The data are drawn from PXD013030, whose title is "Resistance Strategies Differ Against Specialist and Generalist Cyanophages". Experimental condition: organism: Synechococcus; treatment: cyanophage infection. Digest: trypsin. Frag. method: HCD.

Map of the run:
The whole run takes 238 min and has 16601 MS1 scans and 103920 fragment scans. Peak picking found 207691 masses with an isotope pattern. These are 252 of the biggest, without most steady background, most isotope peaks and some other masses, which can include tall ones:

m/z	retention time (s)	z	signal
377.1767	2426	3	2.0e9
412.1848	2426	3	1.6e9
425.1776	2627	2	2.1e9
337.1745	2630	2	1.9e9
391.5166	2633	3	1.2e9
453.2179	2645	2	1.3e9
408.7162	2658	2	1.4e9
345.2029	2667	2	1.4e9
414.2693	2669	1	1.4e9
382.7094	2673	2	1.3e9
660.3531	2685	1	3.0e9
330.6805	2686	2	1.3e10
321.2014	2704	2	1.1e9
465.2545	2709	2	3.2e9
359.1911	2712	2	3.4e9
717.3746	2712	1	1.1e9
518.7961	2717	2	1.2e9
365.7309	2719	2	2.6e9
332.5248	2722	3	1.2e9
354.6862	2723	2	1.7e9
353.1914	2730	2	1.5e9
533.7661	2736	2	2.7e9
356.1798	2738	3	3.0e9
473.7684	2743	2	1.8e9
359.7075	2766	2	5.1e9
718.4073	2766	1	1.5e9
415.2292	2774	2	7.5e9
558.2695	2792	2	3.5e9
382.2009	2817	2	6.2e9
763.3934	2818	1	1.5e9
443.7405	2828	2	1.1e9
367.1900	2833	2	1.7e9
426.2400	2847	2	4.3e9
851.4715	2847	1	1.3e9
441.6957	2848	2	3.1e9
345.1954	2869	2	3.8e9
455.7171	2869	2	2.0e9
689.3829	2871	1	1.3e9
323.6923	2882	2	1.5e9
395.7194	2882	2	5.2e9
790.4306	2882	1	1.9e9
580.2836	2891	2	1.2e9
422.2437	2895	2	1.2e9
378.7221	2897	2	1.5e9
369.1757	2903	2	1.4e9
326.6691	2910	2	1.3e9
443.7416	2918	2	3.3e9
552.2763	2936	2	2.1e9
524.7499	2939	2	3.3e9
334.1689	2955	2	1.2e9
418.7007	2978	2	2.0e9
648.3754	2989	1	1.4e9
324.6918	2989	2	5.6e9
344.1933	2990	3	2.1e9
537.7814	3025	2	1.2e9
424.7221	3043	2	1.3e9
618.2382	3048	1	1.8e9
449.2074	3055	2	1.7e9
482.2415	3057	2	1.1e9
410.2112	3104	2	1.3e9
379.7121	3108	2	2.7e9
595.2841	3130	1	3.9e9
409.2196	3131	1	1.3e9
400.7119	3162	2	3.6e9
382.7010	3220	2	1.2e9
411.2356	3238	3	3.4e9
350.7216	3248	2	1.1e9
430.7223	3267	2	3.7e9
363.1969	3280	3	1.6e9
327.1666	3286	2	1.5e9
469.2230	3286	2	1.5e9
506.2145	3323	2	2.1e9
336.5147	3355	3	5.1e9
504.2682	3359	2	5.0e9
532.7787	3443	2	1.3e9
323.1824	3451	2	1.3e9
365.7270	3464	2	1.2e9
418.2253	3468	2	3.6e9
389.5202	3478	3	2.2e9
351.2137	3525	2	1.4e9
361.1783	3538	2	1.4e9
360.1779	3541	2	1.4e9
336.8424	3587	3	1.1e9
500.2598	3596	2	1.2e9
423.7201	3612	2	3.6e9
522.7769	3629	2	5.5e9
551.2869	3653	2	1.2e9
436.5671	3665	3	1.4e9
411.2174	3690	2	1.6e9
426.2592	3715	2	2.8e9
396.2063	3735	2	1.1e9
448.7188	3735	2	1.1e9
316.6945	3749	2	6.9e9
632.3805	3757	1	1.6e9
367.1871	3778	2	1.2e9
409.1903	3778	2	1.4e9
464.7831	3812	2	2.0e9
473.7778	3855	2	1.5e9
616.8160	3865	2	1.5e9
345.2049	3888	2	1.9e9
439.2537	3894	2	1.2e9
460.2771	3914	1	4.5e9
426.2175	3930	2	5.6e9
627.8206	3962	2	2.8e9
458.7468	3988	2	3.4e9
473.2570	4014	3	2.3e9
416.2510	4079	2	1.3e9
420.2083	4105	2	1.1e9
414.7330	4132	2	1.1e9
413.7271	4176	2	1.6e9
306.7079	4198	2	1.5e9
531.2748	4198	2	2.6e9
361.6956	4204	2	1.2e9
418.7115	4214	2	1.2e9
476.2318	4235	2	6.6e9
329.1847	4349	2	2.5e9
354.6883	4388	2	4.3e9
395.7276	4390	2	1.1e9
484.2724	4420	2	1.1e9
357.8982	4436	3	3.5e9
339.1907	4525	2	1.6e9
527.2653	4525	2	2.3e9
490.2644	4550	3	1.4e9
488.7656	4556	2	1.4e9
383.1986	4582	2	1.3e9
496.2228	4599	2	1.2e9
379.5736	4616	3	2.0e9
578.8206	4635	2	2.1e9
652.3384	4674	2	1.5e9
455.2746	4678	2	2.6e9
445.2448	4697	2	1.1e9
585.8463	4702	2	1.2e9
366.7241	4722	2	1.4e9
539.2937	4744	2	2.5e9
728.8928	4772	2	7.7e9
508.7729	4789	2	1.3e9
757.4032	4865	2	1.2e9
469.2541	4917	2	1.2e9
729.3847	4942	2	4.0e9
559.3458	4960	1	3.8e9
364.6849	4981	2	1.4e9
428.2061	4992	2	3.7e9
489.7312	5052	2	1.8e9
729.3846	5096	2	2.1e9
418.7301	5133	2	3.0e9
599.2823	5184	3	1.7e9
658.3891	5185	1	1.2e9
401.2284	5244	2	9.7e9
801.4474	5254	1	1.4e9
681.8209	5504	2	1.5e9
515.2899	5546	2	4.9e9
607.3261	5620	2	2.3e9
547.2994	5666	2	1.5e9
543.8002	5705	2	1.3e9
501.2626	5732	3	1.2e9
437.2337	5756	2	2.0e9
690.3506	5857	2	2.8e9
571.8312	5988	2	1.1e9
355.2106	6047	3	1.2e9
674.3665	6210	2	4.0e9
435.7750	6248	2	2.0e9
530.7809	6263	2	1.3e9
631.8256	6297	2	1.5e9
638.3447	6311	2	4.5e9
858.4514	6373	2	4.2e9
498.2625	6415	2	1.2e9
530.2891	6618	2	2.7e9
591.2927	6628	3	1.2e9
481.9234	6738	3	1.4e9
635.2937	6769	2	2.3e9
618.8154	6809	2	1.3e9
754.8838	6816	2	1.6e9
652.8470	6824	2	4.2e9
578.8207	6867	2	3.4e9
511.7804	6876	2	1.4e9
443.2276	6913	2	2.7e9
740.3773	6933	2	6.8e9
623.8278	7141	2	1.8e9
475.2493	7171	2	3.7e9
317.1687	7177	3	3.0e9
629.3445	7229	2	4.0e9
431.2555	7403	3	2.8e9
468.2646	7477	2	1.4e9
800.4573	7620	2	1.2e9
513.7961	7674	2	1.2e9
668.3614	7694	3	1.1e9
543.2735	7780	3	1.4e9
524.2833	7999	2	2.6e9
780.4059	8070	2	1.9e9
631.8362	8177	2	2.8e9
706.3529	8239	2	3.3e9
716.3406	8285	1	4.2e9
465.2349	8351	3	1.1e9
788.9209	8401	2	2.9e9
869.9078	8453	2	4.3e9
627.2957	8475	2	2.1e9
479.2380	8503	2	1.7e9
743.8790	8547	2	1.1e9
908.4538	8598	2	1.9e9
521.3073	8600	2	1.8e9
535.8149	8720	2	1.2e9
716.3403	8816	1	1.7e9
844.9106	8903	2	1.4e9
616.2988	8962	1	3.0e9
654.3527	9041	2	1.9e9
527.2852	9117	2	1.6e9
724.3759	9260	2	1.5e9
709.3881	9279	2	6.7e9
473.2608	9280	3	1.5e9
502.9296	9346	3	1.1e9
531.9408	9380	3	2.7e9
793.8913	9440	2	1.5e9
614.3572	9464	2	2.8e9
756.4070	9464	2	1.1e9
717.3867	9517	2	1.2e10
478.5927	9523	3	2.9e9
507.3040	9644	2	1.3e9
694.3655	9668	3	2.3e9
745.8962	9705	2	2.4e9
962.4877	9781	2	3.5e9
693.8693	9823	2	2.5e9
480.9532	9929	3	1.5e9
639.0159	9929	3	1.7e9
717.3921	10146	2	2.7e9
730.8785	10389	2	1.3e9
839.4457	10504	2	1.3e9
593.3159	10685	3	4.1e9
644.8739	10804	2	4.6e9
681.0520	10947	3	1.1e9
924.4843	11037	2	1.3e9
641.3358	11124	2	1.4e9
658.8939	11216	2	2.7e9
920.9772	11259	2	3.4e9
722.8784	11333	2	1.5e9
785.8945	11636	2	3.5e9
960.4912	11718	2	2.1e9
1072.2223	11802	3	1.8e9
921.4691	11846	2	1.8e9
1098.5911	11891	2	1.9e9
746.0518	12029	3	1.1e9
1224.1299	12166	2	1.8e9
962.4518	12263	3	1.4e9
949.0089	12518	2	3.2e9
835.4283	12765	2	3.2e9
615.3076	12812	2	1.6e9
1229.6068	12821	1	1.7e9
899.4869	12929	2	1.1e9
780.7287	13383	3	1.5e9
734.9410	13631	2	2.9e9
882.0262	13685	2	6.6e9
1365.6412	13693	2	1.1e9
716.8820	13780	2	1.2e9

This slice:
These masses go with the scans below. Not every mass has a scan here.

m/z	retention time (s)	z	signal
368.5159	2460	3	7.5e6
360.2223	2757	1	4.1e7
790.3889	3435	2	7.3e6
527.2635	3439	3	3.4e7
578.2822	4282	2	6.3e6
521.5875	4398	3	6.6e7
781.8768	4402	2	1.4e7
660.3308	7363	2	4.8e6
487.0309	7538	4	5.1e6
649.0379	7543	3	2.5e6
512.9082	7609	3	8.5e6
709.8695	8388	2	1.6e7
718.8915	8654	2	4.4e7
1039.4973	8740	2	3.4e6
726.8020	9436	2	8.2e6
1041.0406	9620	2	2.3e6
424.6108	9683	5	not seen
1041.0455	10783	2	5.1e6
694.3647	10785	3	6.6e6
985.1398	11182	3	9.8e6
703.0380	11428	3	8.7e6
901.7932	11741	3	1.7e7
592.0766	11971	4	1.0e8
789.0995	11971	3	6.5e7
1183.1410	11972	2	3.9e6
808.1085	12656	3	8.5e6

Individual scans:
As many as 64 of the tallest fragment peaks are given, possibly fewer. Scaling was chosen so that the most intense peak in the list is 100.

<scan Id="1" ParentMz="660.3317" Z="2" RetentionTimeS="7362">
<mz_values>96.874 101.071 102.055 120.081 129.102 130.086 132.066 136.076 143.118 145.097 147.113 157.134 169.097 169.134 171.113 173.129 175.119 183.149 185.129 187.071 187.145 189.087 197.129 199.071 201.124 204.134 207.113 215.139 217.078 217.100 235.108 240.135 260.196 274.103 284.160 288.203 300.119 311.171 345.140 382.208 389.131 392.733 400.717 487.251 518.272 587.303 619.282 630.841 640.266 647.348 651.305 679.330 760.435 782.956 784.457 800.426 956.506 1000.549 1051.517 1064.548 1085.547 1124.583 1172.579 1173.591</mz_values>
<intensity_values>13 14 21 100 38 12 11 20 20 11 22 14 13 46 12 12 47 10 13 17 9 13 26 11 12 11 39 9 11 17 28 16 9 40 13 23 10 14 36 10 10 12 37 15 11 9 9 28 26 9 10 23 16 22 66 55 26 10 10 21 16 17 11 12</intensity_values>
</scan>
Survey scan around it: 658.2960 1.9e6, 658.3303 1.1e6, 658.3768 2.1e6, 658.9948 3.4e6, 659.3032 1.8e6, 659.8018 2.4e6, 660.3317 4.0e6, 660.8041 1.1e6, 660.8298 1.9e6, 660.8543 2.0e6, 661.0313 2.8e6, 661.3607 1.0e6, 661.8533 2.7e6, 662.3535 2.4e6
Ion assignments:
y1	147.113
y2	260.196
y7	784.457
y7++	392.733
y9	956.506
y10	1085.547
y11	1172.579
b2	235.108
y1-H2O	129.102
y1-NH3	130.086
b2-H2O	217.100
a2	207.113
int(SEG)	274.103
int(SEGD)	389.131
Imm-E	102.055
Imm-F	120.081
y11 isotope	1173.591
Best hit: FSEGDPELNAIK
Reliability: confident
Also possible: none

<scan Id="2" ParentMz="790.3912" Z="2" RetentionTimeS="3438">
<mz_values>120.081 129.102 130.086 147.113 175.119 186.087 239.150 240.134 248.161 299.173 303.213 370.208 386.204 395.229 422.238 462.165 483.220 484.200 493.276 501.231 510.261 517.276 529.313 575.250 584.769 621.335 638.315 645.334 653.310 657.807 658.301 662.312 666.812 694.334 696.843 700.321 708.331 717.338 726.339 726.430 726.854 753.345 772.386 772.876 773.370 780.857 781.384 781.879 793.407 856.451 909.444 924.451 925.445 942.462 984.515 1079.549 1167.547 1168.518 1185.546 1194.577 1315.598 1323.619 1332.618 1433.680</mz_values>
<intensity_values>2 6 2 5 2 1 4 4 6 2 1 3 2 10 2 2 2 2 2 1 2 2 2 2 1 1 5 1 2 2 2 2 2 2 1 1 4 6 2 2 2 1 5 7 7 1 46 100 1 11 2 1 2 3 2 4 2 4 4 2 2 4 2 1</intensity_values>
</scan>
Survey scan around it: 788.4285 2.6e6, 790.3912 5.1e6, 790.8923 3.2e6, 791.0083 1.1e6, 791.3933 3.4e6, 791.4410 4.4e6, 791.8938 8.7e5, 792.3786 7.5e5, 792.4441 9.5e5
Ion assignments:
y1	147.113
y2	248.161
y3	395.229
y4	510.261
y5	638.315
y6	753.345
y7	909.444
y9	1079.549
y10	1194.577
y11	1323.619
y11++	662.312
b3	386.204
b4	501.231
b8	942.462
b10	1185.546
b11	1332.618
b11++	666.812
b12++	717.338
y1-H2O	129.102
y1-NH3	130.086
y11-H2O++	653.310
b2-H2O	239.150
b2-NH3	240.134
b4-H2O	483.220
b4-NH3	484.200
b8-H2O	924.451
b8-NH3	925.445
b10-H2O	1167.547
b10-NH3	1168.518
b10-NH3++	584.769
b11-NH3	1315.598
b11-H2O++	657.807
b11-NH3++	658.301
b12-H2O++	708.331
precursor-H2O++	781.384
precursor-NH3++	781.879
Imm-F	120.081
Best hit: QKEDAVRDQDFTK
Reliability: confident
Also possible: none

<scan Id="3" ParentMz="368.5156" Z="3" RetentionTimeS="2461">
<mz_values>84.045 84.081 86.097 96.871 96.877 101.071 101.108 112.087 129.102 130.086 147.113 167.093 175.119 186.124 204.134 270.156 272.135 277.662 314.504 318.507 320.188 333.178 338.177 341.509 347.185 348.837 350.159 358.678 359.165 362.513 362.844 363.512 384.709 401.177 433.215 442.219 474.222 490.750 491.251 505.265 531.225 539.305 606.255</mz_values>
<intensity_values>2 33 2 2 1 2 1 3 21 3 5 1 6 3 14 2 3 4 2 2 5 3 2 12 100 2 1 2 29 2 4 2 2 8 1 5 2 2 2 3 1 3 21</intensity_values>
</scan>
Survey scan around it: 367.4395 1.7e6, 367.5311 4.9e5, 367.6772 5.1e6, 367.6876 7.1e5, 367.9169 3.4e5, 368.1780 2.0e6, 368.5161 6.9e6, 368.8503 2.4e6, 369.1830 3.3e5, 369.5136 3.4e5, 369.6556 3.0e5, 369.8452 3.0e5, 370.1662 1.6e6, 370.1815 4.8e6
Ion assignments:
y1	175.119
y7++	474.222
b2	272.135
b3	401.177
y4-NH3	539.305
y4-NH3++	270.156
y7-CH4SO++	442.219
precursor-CH4SO+++	347.185
precursor-H2O+++	362.513
precursor-NH3+++	362.844
Imm-E-H2O	84.045
Imm-Q	101.071
Imm-R-NH3	112.087
Best hit: RDEM(ox)PQRR
Reliability: probable
Also possible: none

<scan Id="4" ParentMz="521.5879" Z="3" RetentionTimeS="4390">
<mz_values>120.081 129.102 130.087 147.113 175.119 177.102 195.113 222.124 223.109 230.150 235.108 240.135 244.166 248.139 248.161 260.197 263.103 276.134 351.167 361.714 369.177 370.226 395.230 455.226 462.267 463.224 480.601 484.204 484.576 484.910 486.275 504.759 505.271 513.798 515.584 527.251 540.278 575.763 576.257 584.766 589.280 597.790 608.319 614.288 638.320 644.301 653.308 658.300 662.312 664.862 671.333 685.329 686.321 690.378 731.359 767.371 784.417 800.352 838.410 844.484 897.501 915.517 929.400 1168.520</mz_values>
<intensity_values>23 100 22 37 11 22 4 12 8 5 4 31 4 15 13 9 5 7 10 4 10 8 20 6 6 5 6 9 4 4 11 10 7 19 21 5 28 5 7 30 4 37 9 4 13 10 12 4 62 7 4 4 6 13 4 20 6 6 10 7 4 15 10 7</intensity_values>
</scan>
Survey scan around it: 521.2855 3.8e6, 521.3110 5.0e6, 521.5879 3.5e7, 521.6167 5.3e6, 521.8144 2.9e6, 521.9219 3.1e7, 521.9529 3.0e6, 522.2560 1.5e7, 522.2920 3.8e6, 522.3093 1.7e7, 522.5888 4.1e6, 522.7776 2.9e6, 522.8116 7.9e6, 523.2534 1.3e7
Compared with scan 2, the neutral mass is about 17.03 Da lighter. Recurring here: that scan's y1, y2, y3, y5 and y11++. Shifted by that mass, divided by the ion's charge: scan 2's b3 to 369.177, b4 to 484.204, b10 to 1168.520, b11++ to 658.300.
Ion assignments:
y1	147.113
y2	248.161
y3	395.230
y5	638.320
y7++	455.226
y8++	504.759
y9++	540.278
y10++	597.790
y11++	662.312
y12+++	484.576
b2	240.135
b3	369.177
b4	484.204
b8++	463.224
b9++	527.251
b10	1168.520
b10++	584.766
b11++	658.300
y1-H2O	129.102
y1-NH3	130.087
y2-H2O	230.150
y10-NH3++	589.280
y11-H2O++	653.308
b2-H2O	222.124
b2-NH3	223.109
b3-H2O	351.167
b10-H2O++	575.763
b10-NH3++	576.257
precursor-H2O+++	515.584
int(DF-CO)	235.108
int(DF)	263.103
Imm-F	120.081
y12+++ isotope	484.910
Best hit: (pyro)-QKEDAVRDQDFTK
Reliability: confident
Also possible: none

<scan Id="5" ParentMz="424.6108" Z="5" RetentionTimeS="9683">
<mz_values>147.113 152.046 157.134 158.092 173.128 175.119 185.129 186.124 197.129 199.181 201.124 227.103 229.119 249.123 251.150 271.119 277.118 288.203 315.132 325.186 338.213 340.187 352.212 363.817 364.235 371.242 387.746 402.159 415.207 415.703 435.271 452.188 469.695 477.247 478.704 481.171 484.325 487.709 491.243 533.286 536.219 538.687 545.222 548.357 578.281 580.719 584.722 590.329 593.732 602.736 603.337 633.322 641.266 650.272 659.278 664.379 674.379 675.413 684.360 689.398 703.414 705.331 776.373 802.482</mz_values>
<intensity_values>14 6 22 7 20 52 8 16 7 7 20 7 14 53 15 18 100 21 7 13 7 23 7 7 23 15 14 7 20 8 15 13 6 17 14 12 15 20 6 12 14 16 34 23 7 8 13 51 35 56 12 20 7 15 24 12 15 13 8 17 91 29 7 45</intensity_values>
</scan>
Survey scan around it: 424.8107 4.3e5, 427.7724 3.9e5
Ion assignments: no assignments
Best hit: no peptide assigned

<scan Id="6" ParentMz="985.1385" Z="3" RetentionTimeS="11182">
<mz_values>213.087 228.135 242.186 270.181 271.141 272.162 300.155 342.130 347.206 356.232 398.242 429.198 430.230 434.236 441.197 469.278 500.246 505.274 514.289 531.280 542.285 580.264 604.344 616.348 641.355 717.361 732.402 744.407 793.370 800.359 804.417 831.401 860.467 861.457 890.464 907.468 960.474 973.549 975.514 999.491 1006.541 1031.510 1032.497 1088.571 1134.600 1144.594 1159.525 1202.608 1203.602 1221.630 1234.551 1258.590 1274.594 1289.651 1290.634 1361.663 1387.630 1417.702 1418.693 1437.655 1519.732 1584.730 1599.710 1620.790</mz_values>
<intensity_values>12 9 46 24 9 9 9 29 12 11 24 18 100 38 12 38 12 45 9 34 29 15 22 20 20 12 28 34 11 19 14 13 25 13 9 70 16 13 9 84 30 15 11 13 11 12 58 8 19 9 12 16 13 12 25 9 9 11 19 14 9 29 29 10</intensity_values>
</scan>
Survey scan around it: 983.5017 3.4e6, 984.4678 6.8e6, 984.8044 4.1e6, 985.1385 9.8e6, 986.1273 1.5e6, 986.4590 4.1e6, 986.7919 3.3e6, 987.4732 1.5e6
Ion assignments:
y3	347.206
y4	434.236
y5	505.274
y6	604.344
y7	732.402
y8	860.467
y9	973.549
y10	1088.571
y11	1203.602
y12	1290.634
y13	1361.663
y14	1418.693
y15	1519.732
y16	1620.790
b3	300.155
b4	429.198
b5	542.285
b6	641.355
b7	804.417
b11	1234.551
a3	272.162
a5	514.289
int(LQQV)	469.278
Best hit: VAEEIVYGEDEVTTGASN(deam)DLQQVASTAR
Reliability: confident
Also possible: none

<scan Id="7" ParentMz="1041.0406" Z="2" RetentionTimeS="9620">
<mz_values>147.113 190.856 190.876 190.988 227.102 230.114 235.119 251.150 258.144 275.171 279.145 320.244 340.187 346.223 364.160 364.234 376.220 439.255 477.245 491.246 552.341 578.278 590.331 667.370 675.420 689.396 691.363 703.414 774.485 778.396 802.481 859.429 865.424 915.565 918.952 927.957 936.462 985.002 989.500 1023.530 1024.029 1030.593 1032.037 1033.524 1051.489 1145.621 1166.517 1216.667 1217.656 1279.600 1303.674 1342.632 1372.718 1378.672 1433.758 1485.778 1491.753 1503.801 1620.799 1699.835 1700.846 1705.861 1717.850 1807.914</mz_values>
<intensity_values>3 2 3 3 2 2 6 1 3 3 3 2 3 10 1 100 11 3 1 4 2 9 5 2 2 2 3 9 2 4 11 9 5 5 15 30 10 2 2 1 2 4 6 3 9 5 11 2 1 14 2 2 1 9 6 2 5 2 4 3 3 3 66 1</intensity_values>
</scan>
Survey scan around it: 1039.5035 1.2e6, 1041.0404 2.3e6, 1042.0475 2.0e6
Ion assignments:
y1	147.113
y2	275.171
y3	376.220
y4	491.246
y5	578.278
y6	691.363
y7	778.396
y8	865.424
y9	936.462
y10	1051.489
y11	1166.517
y12	1279.600
y13	1378.672
y14	1491.753
y15	1620.799
y16	1717.850
y16++	859.429
y17++	927.957
b3	364.234
b5	590.331
b6	703.414
b7	802.481
b8	915.565
b9	1030.593
b10	1145.621
b11	1216.667
b14	1503.801
b16	1705.861
y2-NH3	258.144
y16-H2O	1699.835
y17-H2O++	918.952
b3-H2O	346.223
b13-H2O	1372.718
a6	675.420
a7	774.485
precursor-H2O++	1032.037
int(PE)	227.102
int(TQ)	230.114
int(HP)	235.119
int(LH)	251.150
int(PEL)	340.187
int(HPE)	364.160
int(PELV)	439.255
int(LHPE)	477.245
int(PELVI)	552.341
int(PELVID)	667.370
y16-H2O isotope	1700.846
Best hit: LLHPELVIDDASSLSDTQK
Reliability: confident
Also possible: none

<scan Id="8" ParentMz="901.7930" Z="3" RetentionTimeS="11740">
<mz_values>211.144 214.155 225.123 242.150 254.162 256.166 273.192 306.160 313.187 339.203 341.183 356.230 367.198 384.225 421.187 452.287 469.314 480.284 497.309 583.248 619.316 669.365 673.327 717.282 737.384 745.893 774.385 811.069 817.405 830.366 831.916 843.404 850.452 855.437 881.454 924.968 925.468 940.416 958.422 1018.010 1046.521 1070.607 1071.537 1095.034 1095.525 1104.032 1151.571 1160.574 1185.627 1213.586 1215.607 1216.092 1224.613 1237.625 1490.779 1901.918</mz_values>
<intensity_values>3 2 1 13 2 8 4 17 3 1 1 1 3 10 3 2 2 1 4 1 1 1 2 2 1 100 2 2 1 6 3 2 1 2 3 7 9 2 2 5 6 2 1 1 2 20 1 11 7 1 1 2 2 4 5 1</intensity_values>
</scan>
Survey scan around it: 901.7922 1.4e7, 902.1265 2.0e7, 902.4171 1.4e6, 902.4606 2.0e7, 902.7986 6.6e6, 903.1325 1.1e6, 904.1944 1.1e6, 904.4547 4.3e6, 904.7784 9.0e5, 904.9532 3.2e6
Ion assignments:
y2	306.160
y3	421.187
y7	843.404
y11	1237.625
y11++	619.316
y13	1490.779
y13++	745.893
y15++	831.916
y16++	881.454
y17++	924.968
y18++	1018.010
y19++	1046.521
y20++	1104.032
y21++	1160.574
y22++	1224.613
b3	256.166
b4	384.225
b5	497.309
b8	855.437
b12	1213.586
y13-NH3++	737.384
y20-H2O++	1095.034
y20-NH3++	1095.525
y21-H2O++	1151.571
y22-H2O++	1215.607
y22-NH3++	1216.092
b4-NH3	367.198
b5-NH3	480.284
a4	356.230
a5	469.314
int(PL)	211.144
int(LQ-CO)	214.155
int(LQ)	242.150
int(PR)	254.162
int(ALQ)	313.187
y17++ isotope	925.468
Best hit: AALQLN(deam)GWSVGDPRPPLSPLPDDMR
Reliability: confident
Also possible: none

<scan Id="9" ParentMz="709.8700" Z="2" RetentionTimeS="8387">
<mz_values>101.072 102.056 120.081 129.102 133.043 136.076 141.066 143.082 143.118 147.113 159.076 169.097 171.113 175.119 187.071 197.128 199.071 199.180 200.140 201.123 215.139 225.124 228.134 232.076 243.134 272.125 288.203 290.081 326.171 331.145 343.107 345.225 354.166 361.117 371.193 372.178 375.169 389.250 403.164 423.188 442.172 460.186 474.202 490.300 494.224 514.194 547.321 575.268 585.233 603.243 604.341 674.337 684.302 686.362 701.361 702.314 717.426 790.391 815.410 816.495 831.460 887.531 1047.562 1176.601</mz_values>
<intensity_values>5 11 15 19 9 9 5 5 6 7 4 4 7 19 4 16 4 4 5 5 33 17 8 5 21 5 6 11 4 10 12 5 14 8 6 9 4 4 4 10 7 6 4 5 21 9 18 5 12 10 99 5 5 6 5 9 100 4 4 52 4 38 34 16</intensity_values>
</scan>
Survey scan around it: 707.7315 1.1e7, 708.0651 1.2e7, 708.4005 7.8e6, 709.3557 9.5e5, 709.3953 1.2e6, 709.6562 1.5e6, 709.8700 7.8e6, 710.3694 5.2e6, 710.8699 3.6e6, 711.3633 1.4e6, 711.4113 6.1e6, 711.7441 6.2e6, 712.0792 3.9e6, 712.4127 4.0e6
Ion assignments:
y1	175.119
y2	288.203
y3	389.250
y4	490.300
y5	547.321
y6	604.341
y7	717.426
y8	816.495
y9	887.531
y10	1047.562
y11	1176.601
b2	243.134
b3	372.178
b5	603.243
b6	702.314
b2-H2O	225.124
b3-H2O	354.166
b4-H2O	514.194
b5-H2O	585.233
b6-H2O	684.302
a1	102.056
a2	215.139
precursor-NH3++	701.361
int(GT-H2O)	141.066
int(AV-CO)	143.118
int(GT)	159.076
int(AV)	171.113
int(LGG)	228.134
int(C(cam)A)	232.076
int(EC(cam))	290.081
int(C(cam)AV)	331.145
int(EC(cam)A-H2O)	343.107
int(EC(cam)A)	361.117
int(LEC(cam))	403.164
int(EC(cam)AV)	460.186
int(LEC(cam)A)	474.202
Imm-C(cam)	133.043
Best hit: ELEC(cam)AVLGGTTLR
Reliability: confident
Also possible: none

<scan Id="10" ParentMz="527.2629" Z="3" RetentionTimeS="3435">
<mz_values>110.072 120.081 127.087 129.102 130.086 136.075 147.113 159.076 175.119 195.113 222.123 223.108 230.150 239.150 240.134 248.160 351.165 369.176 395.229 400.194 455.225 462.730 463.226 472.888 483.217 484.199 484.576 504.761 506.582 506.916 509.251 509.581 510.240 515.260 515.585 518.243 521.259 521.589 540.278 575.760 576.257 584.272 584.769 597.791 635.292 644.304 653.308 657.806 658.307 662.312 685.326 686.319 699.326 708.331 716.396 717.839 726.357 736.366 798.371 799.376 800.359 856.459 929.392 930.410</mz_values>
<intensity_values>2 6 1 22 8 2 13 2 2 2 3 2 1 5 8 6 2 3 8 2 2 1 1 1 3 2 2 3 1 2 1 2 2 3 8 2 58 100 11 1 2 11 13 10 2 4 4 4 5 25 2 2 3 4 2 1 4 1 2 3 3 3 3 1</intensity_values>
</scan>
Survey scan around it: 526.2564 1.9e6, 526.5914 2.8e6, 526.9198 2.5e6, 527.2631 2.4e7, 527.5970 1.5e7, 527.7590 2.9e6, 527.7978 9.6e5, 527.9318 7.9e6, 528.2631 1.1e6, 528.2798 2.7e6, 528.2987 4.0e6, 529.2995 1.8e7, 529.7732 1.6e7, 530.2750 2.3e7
Same neutral mass as scan 2, at another charge and at about the same time. The peaks in common include that scan's y1, y2, y3 and y11++.
Ion assignments:
y1	147.113
y2	248.160
y3	395.229
y7++	455.225
y8++	504.761
y9++	540.278
y10++	597.791
y11++	662.312
y12++	726.357
y12+++	484.576
y1-H2O	129.102
y1-NH3	130.086
y2-H2O	230.150
y11-H2O++	653.308
b2-H2O	239.150
b2-NH3	240.134
b2-H2O++	120.081
b3-NH3	369.176
b4-H2O	483.217
b4-NH3	484.199
b8-H2O++	462.730
b8-NH3++	463.226
b10-H2O++	584.272
b10-NH3++	584.769
b11-H2O++	657.806
b12-H2O++	708.331
precursor-H2O+++	521.259
precursor-NH3+++	521.589
int(RDQ)	400.194
b11-H2O++ isotope	658.307
Best hit: QKEDAVRDQDFTK
Reliability: confident
Also possible: none

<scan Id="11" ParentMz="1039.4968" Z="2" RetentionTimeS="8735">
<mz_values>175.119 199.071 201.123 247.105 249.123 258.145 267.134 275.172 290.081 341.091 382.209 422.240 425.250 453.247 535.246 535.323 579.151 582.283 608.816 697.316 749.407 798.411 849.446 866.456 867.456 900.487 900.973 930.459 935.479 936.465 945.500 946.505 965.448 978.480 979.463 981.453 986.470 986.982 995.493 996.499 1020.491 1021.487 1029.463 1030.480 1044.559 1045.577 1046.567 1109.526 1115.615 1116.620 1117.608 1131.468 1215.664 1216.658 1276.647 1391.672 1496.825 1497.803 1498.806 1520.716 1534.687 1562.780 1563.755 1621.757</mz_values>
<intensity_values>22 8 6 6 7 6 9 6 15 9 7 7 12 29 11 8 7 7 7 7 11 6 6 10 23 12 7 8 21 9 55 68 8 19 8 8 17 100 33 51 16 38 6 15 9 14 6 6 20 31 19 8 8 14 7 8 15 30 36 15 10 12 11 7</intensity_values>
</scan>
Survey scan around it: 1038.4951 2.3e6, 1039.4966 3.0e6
Ion assignments:
y1	175.119
y5	535.246
y9	945.500
y10	1044.559
y11	1115.615
y15	1496.825
b2	290.081
b4	579.151
precursor-NH3++	1029.463
y9 isotope	946.505
y11 isotope	1116.620
Best hit: EC(cam)C(cam)EPNAVAVPTLVSESGR with an M+3 precursor
Reliability: unlikely
Also possible: EC(cam)C(cam)EPN(deam)AVAVPTLVSESGR with an M+2 precursor (unlikely)
A deamidated peptide is hard to tell from a heavier isotope of the unmodified one.

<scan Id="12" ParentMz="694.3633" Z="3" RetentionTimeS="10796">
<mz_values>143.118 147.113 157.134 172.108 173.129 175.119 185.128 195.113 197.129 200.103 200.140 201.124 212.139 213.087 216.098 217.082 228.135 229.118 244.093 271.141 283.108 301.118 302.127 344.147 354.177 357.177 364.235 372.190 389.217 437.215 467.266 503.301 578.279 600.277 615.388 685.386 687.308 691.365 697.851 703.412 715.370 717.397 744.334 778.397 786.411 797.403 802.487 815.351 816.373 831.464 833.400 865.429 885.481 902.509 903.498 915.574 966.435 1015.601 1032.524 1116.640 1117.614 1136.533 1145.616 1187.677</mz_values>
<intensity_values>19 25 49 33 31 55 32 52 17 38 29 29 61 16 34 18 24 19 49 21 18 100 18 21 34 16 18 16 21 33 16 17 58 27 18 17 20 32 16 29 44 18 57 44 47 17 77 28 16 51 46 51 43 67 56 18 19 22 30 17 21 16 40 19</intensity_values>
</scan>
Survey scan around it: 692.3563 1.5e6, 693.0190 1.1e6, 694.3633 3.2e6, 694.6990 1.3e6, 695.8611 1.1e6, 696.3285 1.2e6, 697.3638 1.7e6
The same neutral mass as scan 7, at another charge, but 20 min later. The peaks in common include that scan's b7, b8, b10, y1, y5, y6, y7 and y8.
Ion assignments:
y1	147.113
y5	578.279
y6	691.365
y7	778.397
y8	865.429
b3	364.235
b6	703.412
b7	802.487
b8	915.574
b10	1145.616
Best hit: LLHPELVIDDASSLSDTQK
Reliability: confident
Also possible: none

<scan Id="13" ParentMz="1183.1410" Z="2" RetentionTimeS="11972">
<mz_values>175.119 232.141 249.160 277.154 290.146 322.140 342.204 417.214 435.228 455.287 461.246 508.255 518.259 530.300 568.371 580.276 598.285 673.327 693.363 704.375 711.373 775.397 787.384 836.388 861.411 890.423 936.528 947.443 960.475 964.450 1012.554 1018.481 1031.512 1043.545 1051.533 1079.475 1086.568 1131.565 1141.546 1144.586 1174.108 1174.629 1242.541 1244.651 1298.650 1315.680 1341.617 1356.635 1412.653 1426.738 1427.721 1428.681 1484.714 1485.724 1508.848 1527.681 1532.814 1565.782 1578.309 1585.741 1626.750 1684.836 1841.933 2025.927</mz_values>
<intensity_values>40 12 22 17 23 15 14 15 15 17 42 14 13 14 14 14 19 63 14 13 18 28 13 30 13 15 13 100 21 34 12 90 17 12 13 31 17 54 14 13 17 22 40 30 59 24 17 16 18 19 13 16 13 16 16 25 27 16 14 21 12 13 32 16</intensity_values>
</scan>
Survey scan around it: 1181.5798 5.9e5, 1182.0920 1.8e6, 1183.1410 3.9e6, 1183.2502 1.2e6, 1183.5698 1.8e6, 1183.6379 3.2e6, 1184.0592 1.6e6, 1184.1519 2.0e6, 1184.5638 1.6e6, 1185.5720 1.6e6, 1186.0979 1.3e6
Ion assignments:
y1	175.119
y6	787.384
y9	1086.568
y11	1298.650
y12	1426.738
y14	1684.836
y17++	1012.554
b3	342.204
b4	455.287
b5	568.371
precursor-NH3++	1174.629
Best hit: LLDLLLEEKPDSIVHFAEQR
Reliability: probable
Also possible: none
Likely also present: IVGYDAYTQSQGAC(cam)FVVFEGR, 2+, precursor 1184.06. Ions: y2 232.141, y4 508.255, y10 1141.546, y12 1356.635, y14 1585.741

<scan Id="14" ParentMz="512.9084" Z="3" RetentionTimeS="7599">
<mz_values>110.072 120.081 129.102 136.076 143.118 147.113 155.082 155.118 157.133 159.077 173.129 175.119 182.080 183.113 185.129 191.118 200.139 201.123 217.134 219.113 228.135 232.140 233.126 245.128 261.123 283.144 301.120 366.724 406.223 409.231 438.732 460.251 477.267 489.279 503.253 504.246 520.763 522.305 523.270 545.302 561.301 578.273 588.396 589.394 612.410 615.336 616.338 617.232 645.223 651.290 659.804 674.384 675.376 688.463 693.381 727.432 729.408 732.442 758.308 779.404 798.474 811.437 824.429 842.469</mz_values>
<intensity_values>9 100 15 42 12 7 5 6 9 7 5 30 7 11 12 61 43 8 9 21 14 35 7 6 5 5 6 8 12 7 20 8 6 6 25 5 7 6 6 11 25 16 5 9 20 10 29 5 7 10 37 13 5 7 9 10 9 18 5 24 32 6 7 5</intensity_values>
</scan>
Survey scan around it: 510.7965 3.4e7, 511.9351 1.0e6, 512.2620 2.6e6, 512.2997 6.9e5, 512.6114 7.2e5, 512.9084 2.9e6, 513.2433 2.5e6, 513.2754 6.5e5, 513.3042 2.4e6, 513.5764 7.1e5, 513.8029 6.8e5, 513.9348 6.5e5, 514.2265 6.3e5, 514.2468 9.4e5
Ion assignments:
y1	175.119
y2	232.140
y4	460.251
y5	561.301
y6	674.384
y7	811.437
y7++	406.223
y9++	520.763
y10++	578.273
y11++	659.804
b2	219.113
y11-NH3++	651.290
a2	191.118
Imm-H	110.072
Imm-F	120.081
Imm-Y	136.076
Best hit: AFYDDNHITIDGR
Reliability: confident
Also possible: none

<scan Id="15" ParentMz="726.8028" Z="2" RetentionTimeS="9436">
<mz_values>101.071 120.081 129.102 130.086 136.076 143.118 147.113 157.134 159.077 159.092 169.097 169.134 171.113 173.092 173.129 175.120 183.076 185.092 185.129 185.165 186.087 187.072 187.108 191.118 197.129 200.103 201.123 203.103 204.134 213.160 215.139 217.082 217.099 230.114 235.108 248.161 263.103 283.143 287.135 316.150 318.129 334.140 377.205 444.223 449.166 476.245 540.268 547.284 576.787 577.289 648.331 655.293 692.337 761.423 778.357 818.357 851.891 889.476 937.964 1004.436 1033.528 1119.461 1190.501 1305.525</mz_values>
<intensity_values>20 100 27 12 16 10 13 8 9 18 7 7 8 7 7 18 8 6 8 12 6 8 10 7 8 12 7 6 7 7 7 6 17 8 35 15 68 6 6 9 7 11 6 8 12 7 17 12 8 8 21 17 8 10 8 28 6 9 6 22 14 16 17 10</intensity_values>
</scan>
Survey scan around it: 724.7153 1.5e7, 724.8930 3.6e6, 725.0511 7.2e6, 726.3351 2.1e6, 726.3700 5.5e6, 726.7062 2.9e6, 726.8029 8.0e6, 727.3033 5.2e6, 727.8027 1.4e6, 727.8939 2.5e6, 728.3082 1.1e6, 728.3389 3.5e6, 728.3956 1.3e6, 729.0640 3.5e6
Ion assignments:
y1	147.113
y2	248.161
y3	377.205
y4	540.268
y5	655.293
y6	818.357
y7	1004.436
y8	1119.461
y9	1190.501
y10	1305.525
b2	263.103
b3	334.140
b4	449.166
y1-H2O	129.102
y1-NH3	130.086
a2	235.108
int(DA-CO)	159.077
int(DA)	187.072
Imm-F	120.081
Imm-Y	136.076
Imm-W	159.092
Best hit: FDADWYDYETK
Reliability: confident
Also possible: none

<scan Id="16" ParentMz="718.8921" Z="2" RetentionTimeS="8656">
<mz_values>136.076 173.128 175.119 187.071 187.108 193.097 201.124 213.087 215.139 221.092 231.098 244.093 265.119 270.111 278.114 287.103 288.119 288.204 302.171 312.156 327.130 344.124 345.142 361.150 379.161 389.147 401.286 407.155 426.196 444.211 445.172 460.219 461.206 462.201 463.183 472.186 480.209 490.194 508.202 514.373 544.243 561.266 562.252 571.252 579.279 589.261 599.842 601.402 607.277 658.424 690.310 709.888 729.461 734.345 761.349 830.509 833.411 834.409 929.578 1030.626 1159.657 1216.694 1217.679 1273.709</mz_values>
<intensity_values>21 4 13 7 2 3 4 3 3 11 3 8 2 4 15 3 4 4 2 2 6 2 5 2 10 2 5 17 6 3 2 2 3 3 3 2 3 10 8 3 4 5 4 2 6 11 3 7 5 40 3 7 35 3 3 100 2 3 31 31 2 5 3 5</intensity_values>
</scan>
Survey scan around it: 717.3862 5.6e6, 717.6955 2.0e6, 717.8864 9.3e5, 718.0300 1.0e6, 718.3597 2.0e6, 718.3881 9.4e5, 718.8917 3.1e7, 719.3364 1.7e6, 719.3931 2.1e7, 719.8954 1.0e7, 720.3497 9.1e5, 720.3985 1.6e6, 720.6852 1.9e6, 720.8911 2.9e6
Ion assignments:
y1	175.119
y2	288.204
y3	401.286
y4	514.373
y5	601.402
y6	658.424
y7	729.461
y8	830.509
y9	929.578
y10	1030.626
y12	1216.694
y13	1273.709
b2	221.092
b3	278.114
b4	407.155
b5	508.202
b6	607.277
y12-H2O++	599.842
b4-H2O	389.147
b5-H2O	490.194
b6-H2O	589.261
b7-H2O	690.310
b8-H2O	761.349
a2	193.097
a4	379.161
a5	480.209
a6	579.279
precursor-H2O++	709.888
int(TV-CO)	173.128
int(GE)	187.071
int(TV)	201.124
int(ET-H2O)	213.087
int(ET)	231.098
int(GGE)	244.093
int(GET-H2O)	270.111
int(GET)	288.119
int(TVT)	302.171
int(GGET)	345.142
Imm-Y	136.076
Best hit: YGGETVTAGSILIR
Reliability: confident
Also possible: none

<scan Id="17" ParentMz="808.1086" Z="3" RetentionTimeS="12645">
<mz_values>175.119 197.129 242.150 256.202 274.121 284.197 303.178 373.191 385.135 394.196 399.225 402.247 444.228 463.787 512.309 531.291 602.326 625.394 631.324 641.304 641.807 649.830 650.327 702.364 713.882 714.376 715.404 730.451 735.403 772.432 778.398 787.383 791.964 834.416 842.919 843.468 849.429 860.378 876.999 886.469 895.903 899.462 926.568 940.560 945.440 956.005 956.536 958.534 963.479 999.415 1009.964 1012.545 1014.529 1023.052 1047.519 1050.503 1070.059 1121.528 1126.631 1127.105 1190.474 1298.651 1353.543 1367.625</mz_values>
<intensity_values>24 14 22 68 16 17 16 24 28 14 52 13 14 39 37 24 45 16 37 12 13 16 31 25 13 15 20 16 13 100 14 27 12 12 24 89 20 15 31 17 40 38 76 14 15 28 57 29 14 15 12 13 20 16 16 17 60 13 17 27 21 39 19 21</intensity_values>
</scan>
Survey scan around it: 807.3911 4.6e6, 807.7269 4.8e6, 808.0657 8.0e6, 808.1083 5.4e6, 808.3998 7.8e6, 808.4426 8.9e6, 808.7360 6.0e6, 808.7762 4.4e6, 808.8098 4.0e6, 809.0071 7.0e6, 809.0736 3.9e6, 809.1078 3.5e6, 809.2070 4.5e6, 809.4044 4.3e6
Compared with scan 13, the neutral mass is about 57.04 Da heavier. Shared peaks include scan 13's y1, y6, y11 and y17++. Moved by the same mass: scan 13's b5 to 625.394.
Ion assignments:
y1	175.119
y2	303.178
y5	650.327
y6	787.383
y6++	394.196
y11	1298.651
y11++	649.830
y12++	713.882
y13++	778.398
y14++	842.919
y15++	899.462
y16++	956.005
y17++	1012.545
y18++	1070.059
b2	284.197
b3	399.225
b4	512.309
b5	625.394
a2	256.202
Best hit: (cam)-LLDLLLEEKPDSIVHFAEQR
Reliability: possible
Also possible: none

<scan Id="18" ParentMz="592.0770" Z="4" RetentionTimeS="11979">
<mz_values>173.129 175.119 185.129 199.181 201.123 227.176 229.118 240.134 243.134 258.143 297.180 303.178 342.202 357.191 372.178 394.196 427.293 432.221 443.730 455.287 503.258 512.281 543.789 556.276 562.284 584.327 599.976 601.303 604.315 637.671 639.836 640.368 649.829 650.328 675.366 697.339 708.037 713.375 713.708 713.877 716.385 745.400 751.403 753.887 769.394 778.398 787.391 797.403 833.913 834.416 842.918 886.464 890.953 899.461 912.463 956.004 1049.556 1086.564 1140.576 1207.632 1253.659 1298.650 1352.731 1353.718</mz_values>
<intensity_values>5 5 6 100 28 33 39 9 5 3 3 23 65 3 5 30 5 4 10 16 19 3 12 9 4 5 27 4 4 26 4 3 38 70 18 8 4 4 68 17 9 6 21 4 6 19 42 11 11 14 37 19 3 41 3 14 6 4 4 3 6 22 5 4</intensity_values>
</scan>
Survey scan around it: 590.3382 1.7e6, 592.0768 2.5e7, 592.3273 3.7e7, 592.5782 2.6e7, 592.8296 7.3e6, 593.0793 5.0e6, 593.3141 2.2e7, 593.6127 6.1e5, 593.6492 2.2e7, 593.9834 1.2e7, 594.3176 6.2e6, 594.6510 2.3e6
The same neutral mass as scan 13, in a different charge state and at about the same time. Recurring here: that scan's b3, b4, y1, y6, y9 and y11.
Ion assignments:
y1	175.119
y2	303.178
y3	432.221
y4	503.258
y5	650.328
y6	787.391
y6++	394.196
y7++	443.730
y9	1086.564
y9++	543.789
y10++	601.303
y11	1298.650
y11++	649.829
y12++	713.877
y13++	778.398
y14++	842.918
y14+++	562.284
y15++	899.461
y15+++	599.976
y16++	956.004
y16+++	637.671
y17+++	675.366
y18+++	713.708
y19+++	751.403
b2	227.176
b3	342.202
b4	455.287
b11++	640.368
y13-H2O++	769.394
y14-H2O++	833.913
y15-NH3++	890.953
a2	199.181
a4	427.293
int(SI-CO)	173.129
int(SI)	201.123
int(LD)	229.118
int(EK-H2O)	240.134
int(LE)	243.134
int(EK)	258.143
int(LEE)	372.178
y14-H2O++ isotope	834.416
Best hit: LLDLLLEEKPDSIVHFAEQR
Reliability: confident
Also possible: none

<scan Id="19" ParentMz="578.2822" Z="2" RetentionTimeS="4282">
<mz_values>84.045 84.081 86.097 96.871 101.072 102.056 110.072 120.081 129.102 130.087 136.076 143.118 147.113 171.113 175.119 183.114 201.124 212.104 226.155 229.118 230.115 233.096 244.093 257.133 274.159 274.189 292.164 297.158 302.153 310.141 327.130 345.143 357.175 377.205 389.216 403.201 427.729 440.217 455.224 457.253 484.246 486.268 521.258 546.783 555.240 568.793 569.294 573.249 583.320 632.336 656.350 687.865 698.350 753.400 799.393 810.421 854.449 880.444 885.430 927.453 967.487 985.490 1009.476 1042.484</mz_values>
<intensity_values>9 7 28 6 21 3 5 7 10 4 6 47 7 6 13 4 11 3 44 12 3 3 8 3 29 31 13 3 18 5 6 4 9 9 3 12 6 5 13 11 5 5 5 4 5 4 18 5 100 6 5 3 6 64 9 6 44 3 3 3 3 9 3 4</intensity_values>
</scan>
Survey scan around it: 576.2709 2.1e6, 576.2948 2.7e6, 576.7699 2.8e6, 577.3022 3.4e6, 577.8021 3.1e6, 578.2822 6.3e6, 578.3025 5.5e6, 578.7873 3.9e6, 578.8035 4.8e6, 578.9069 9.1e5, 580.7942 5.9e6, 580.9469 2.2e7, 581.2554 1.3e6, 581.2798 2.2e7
Ion assignments:
y1	175.119
y2	274.189
y3	389.216
y4	486.268
y5	583.320
y5++	292.164
y6	698.350
y7	799.393
y8	927.453
y9	1042.484
b2	229.118
b3	357.175
b5	573.249
y8-H2O++	455.224
b4-H2O	440.217
b5-H2O	555.240
a2	201.124
int(DPP)	310.141
int(DQT-H2O)	327.130
int(DQT)	345.143
Imm-Q-NH3	84.045
Imm-L/I	86.097
Imm-Q	101.072
Best hit: LDQTDPPDVR
Reliability: probable
Also possible: none

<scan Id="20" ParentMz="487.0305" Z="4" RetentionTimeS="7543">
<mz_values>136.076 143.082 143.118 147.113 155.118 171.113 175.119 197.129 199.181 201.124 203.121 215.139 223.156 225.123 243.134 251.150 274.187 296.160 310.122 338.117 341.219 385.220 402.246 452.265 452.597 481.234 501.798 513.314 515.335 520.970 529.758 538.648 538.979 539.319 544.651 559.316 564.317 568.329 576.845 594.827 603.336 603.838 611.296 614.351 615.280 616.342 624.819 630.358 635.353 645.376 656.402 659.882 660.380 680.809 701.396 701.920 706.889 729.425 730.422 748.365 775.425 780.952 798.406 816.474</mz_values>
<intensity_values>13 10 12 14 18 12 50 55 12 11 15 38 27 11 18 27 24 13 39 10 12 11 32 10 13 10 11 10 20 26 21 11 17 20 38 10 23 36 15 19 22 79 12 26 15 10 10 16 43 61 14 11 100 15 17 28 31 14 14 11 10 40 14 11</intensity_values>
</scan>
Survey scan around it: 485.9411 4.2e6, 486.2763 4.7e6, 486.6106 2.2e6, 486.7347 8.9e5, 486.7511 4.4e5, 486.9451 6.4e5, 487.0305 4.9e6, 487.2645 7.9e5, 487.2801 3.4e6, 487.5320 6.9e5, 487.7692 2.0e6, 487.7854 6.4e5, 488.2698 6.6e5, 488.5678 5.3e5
Ion assignments:
y1	175.119
y2	274.187
y3	402.246
y4	515.335
y5	630.358
y6	701.396
y10++	576.845
y11++	645.376
y12++	701.920
y14++	780.952
y14+++	520.970
y15++	816.474
y15+++	544.651
y16+++	568.329
b2	243.134
y3-NH3	385.220
b2-H2O	225.123
b3-H2O	296.160
b11-H2O++	564.317
b12-NH3++	614.351
b14-H2O++	706.889
a2	215.139
int(AA)	143.082
int(VA-CO)	143.118
int(VA)	171.113
int(PV)	197.129
int(IH-CO)	223.156
int(IH)	251.150
int(LQV)	341.219
Best hit: ELAAGTIHRPVVADLQVR
Reliability: confident
Also possible: none

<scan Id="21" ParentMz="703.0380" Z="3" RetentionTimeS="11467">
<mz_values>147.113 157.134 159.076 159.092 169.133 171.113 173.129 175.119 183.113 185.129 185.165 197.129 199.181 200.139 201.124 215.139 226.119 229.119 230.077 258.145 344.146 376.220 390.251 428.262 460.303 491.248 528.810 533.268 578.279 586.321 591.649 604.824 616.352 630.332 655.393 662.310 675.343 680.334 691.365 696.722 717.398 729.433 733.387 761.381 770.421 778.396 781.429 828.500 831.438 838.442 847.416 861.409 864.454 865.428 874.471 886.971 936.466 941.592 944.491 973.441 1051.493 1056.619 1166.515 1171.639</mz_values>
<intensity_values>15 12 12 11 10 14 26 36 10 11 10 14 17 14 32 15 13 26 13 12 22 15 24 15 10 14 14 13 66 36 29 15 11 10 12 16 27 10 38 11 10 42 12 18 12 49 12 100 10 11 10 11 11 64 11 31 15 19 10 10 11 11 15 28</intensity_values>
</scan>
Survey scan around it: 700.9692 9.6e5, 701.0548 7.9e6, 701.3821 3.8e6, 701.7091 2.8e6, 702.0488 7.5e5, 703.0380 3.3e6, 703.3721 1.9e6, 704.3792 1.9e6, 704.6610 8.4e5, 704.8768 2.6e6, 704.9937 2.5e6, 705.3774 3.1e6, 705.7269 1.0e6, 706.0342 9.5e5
Relative to scan 12, the neutral mass is about 26.02 Da heavier. The peaks in common include that scan's y1, y5, y6, y7 and y8. Shifted by that mass: scan 12's b3 to 390.251, b6 to 729.433, b7 to 828.500, b8 to 941.592, b10 to 1171.639.
Ion assignments:
y1	147.113
y3	376.220
y4	491.248
y5	578.279
y6	691.365
y7	778.396
y8	865.428
y9	936.466
y10	1051.493
y11	1166.515
b3	390.251
b5	616.352
b6	729.433
b7	828.500
b8	941.592
b9	1056.619
b9++	528.810
b10	1171.639
b10++	586.321
y2-NH3	258.145
y8-H2O	847.416
int(AS)	159.076
int(SL-CO)	173.129
int(SL-H2O)	183.113
int(SL)	201.124
int(ID)	229.119
int(IDD)	344.146
Best hit: (+26)-LLHPELVIDDASSLSDTQK
Reliability: likely
Also possible: none

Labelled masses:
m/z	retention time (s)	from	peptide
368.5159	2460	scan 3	RDEM(ox)PQRR
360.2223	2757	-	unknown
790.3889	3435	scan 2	QKEDAVRDQDFTK
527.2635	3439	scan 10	QKEDAVRDQDFTK
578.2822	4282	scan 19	LDQTDPPDVR
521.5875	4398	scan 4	(pyro)-QKEDAVRDQDFTK
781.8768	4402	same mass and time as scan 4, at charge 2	(pyro)-QKEDAVRDQDFTK
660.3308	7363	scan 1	FSEGDPELNAIK
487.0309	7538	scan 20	ELAAGTIHRPVVADLQVR
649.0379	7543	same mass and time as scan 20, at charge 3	ELAAGTIHRPVVADLQVR
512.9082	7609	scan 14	AFYDDNHITIDGR
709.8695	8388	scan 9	ELEC(cam)AVLGGTTLR
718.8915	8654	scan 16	YGGETVTAGSILIR
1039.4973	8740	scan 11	EC(cam)C(cam)EPNAVAVPTLVSESGR with an M+3 precursor (only a guess)
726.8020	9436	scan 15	FDADWYDYETK
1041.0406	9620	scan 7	LLHPELVIDDASSLSDTQK
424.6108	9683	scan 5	unknown
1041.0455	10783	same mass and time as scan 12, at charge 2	LLHPELVIDDASSLSDTQK
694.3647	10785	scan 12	LLHPELVIDDASSLSDTQK
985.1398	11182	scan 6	VAEEIVYGEDEVTTGASN(deam)DLQQVASTAR
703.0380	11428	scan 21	(+26)-LLHPELVIDDASSLSDTQK (uncertain)
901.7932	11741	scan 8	AALQLN(deam)GWSVGDPRPPLSPLPDDMR
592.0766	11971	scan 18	LLDLLLEEKPDSIVHFAEQR
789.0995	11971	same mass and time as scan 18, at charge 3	LLDLLLEEKPDSIVHFAEQR
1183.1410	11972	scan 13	LLDLLLEEKPDSIVHFAEQR
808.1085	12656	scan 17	(cam)-LLDLLLEEKPDSIVHFAEQR (uncertain)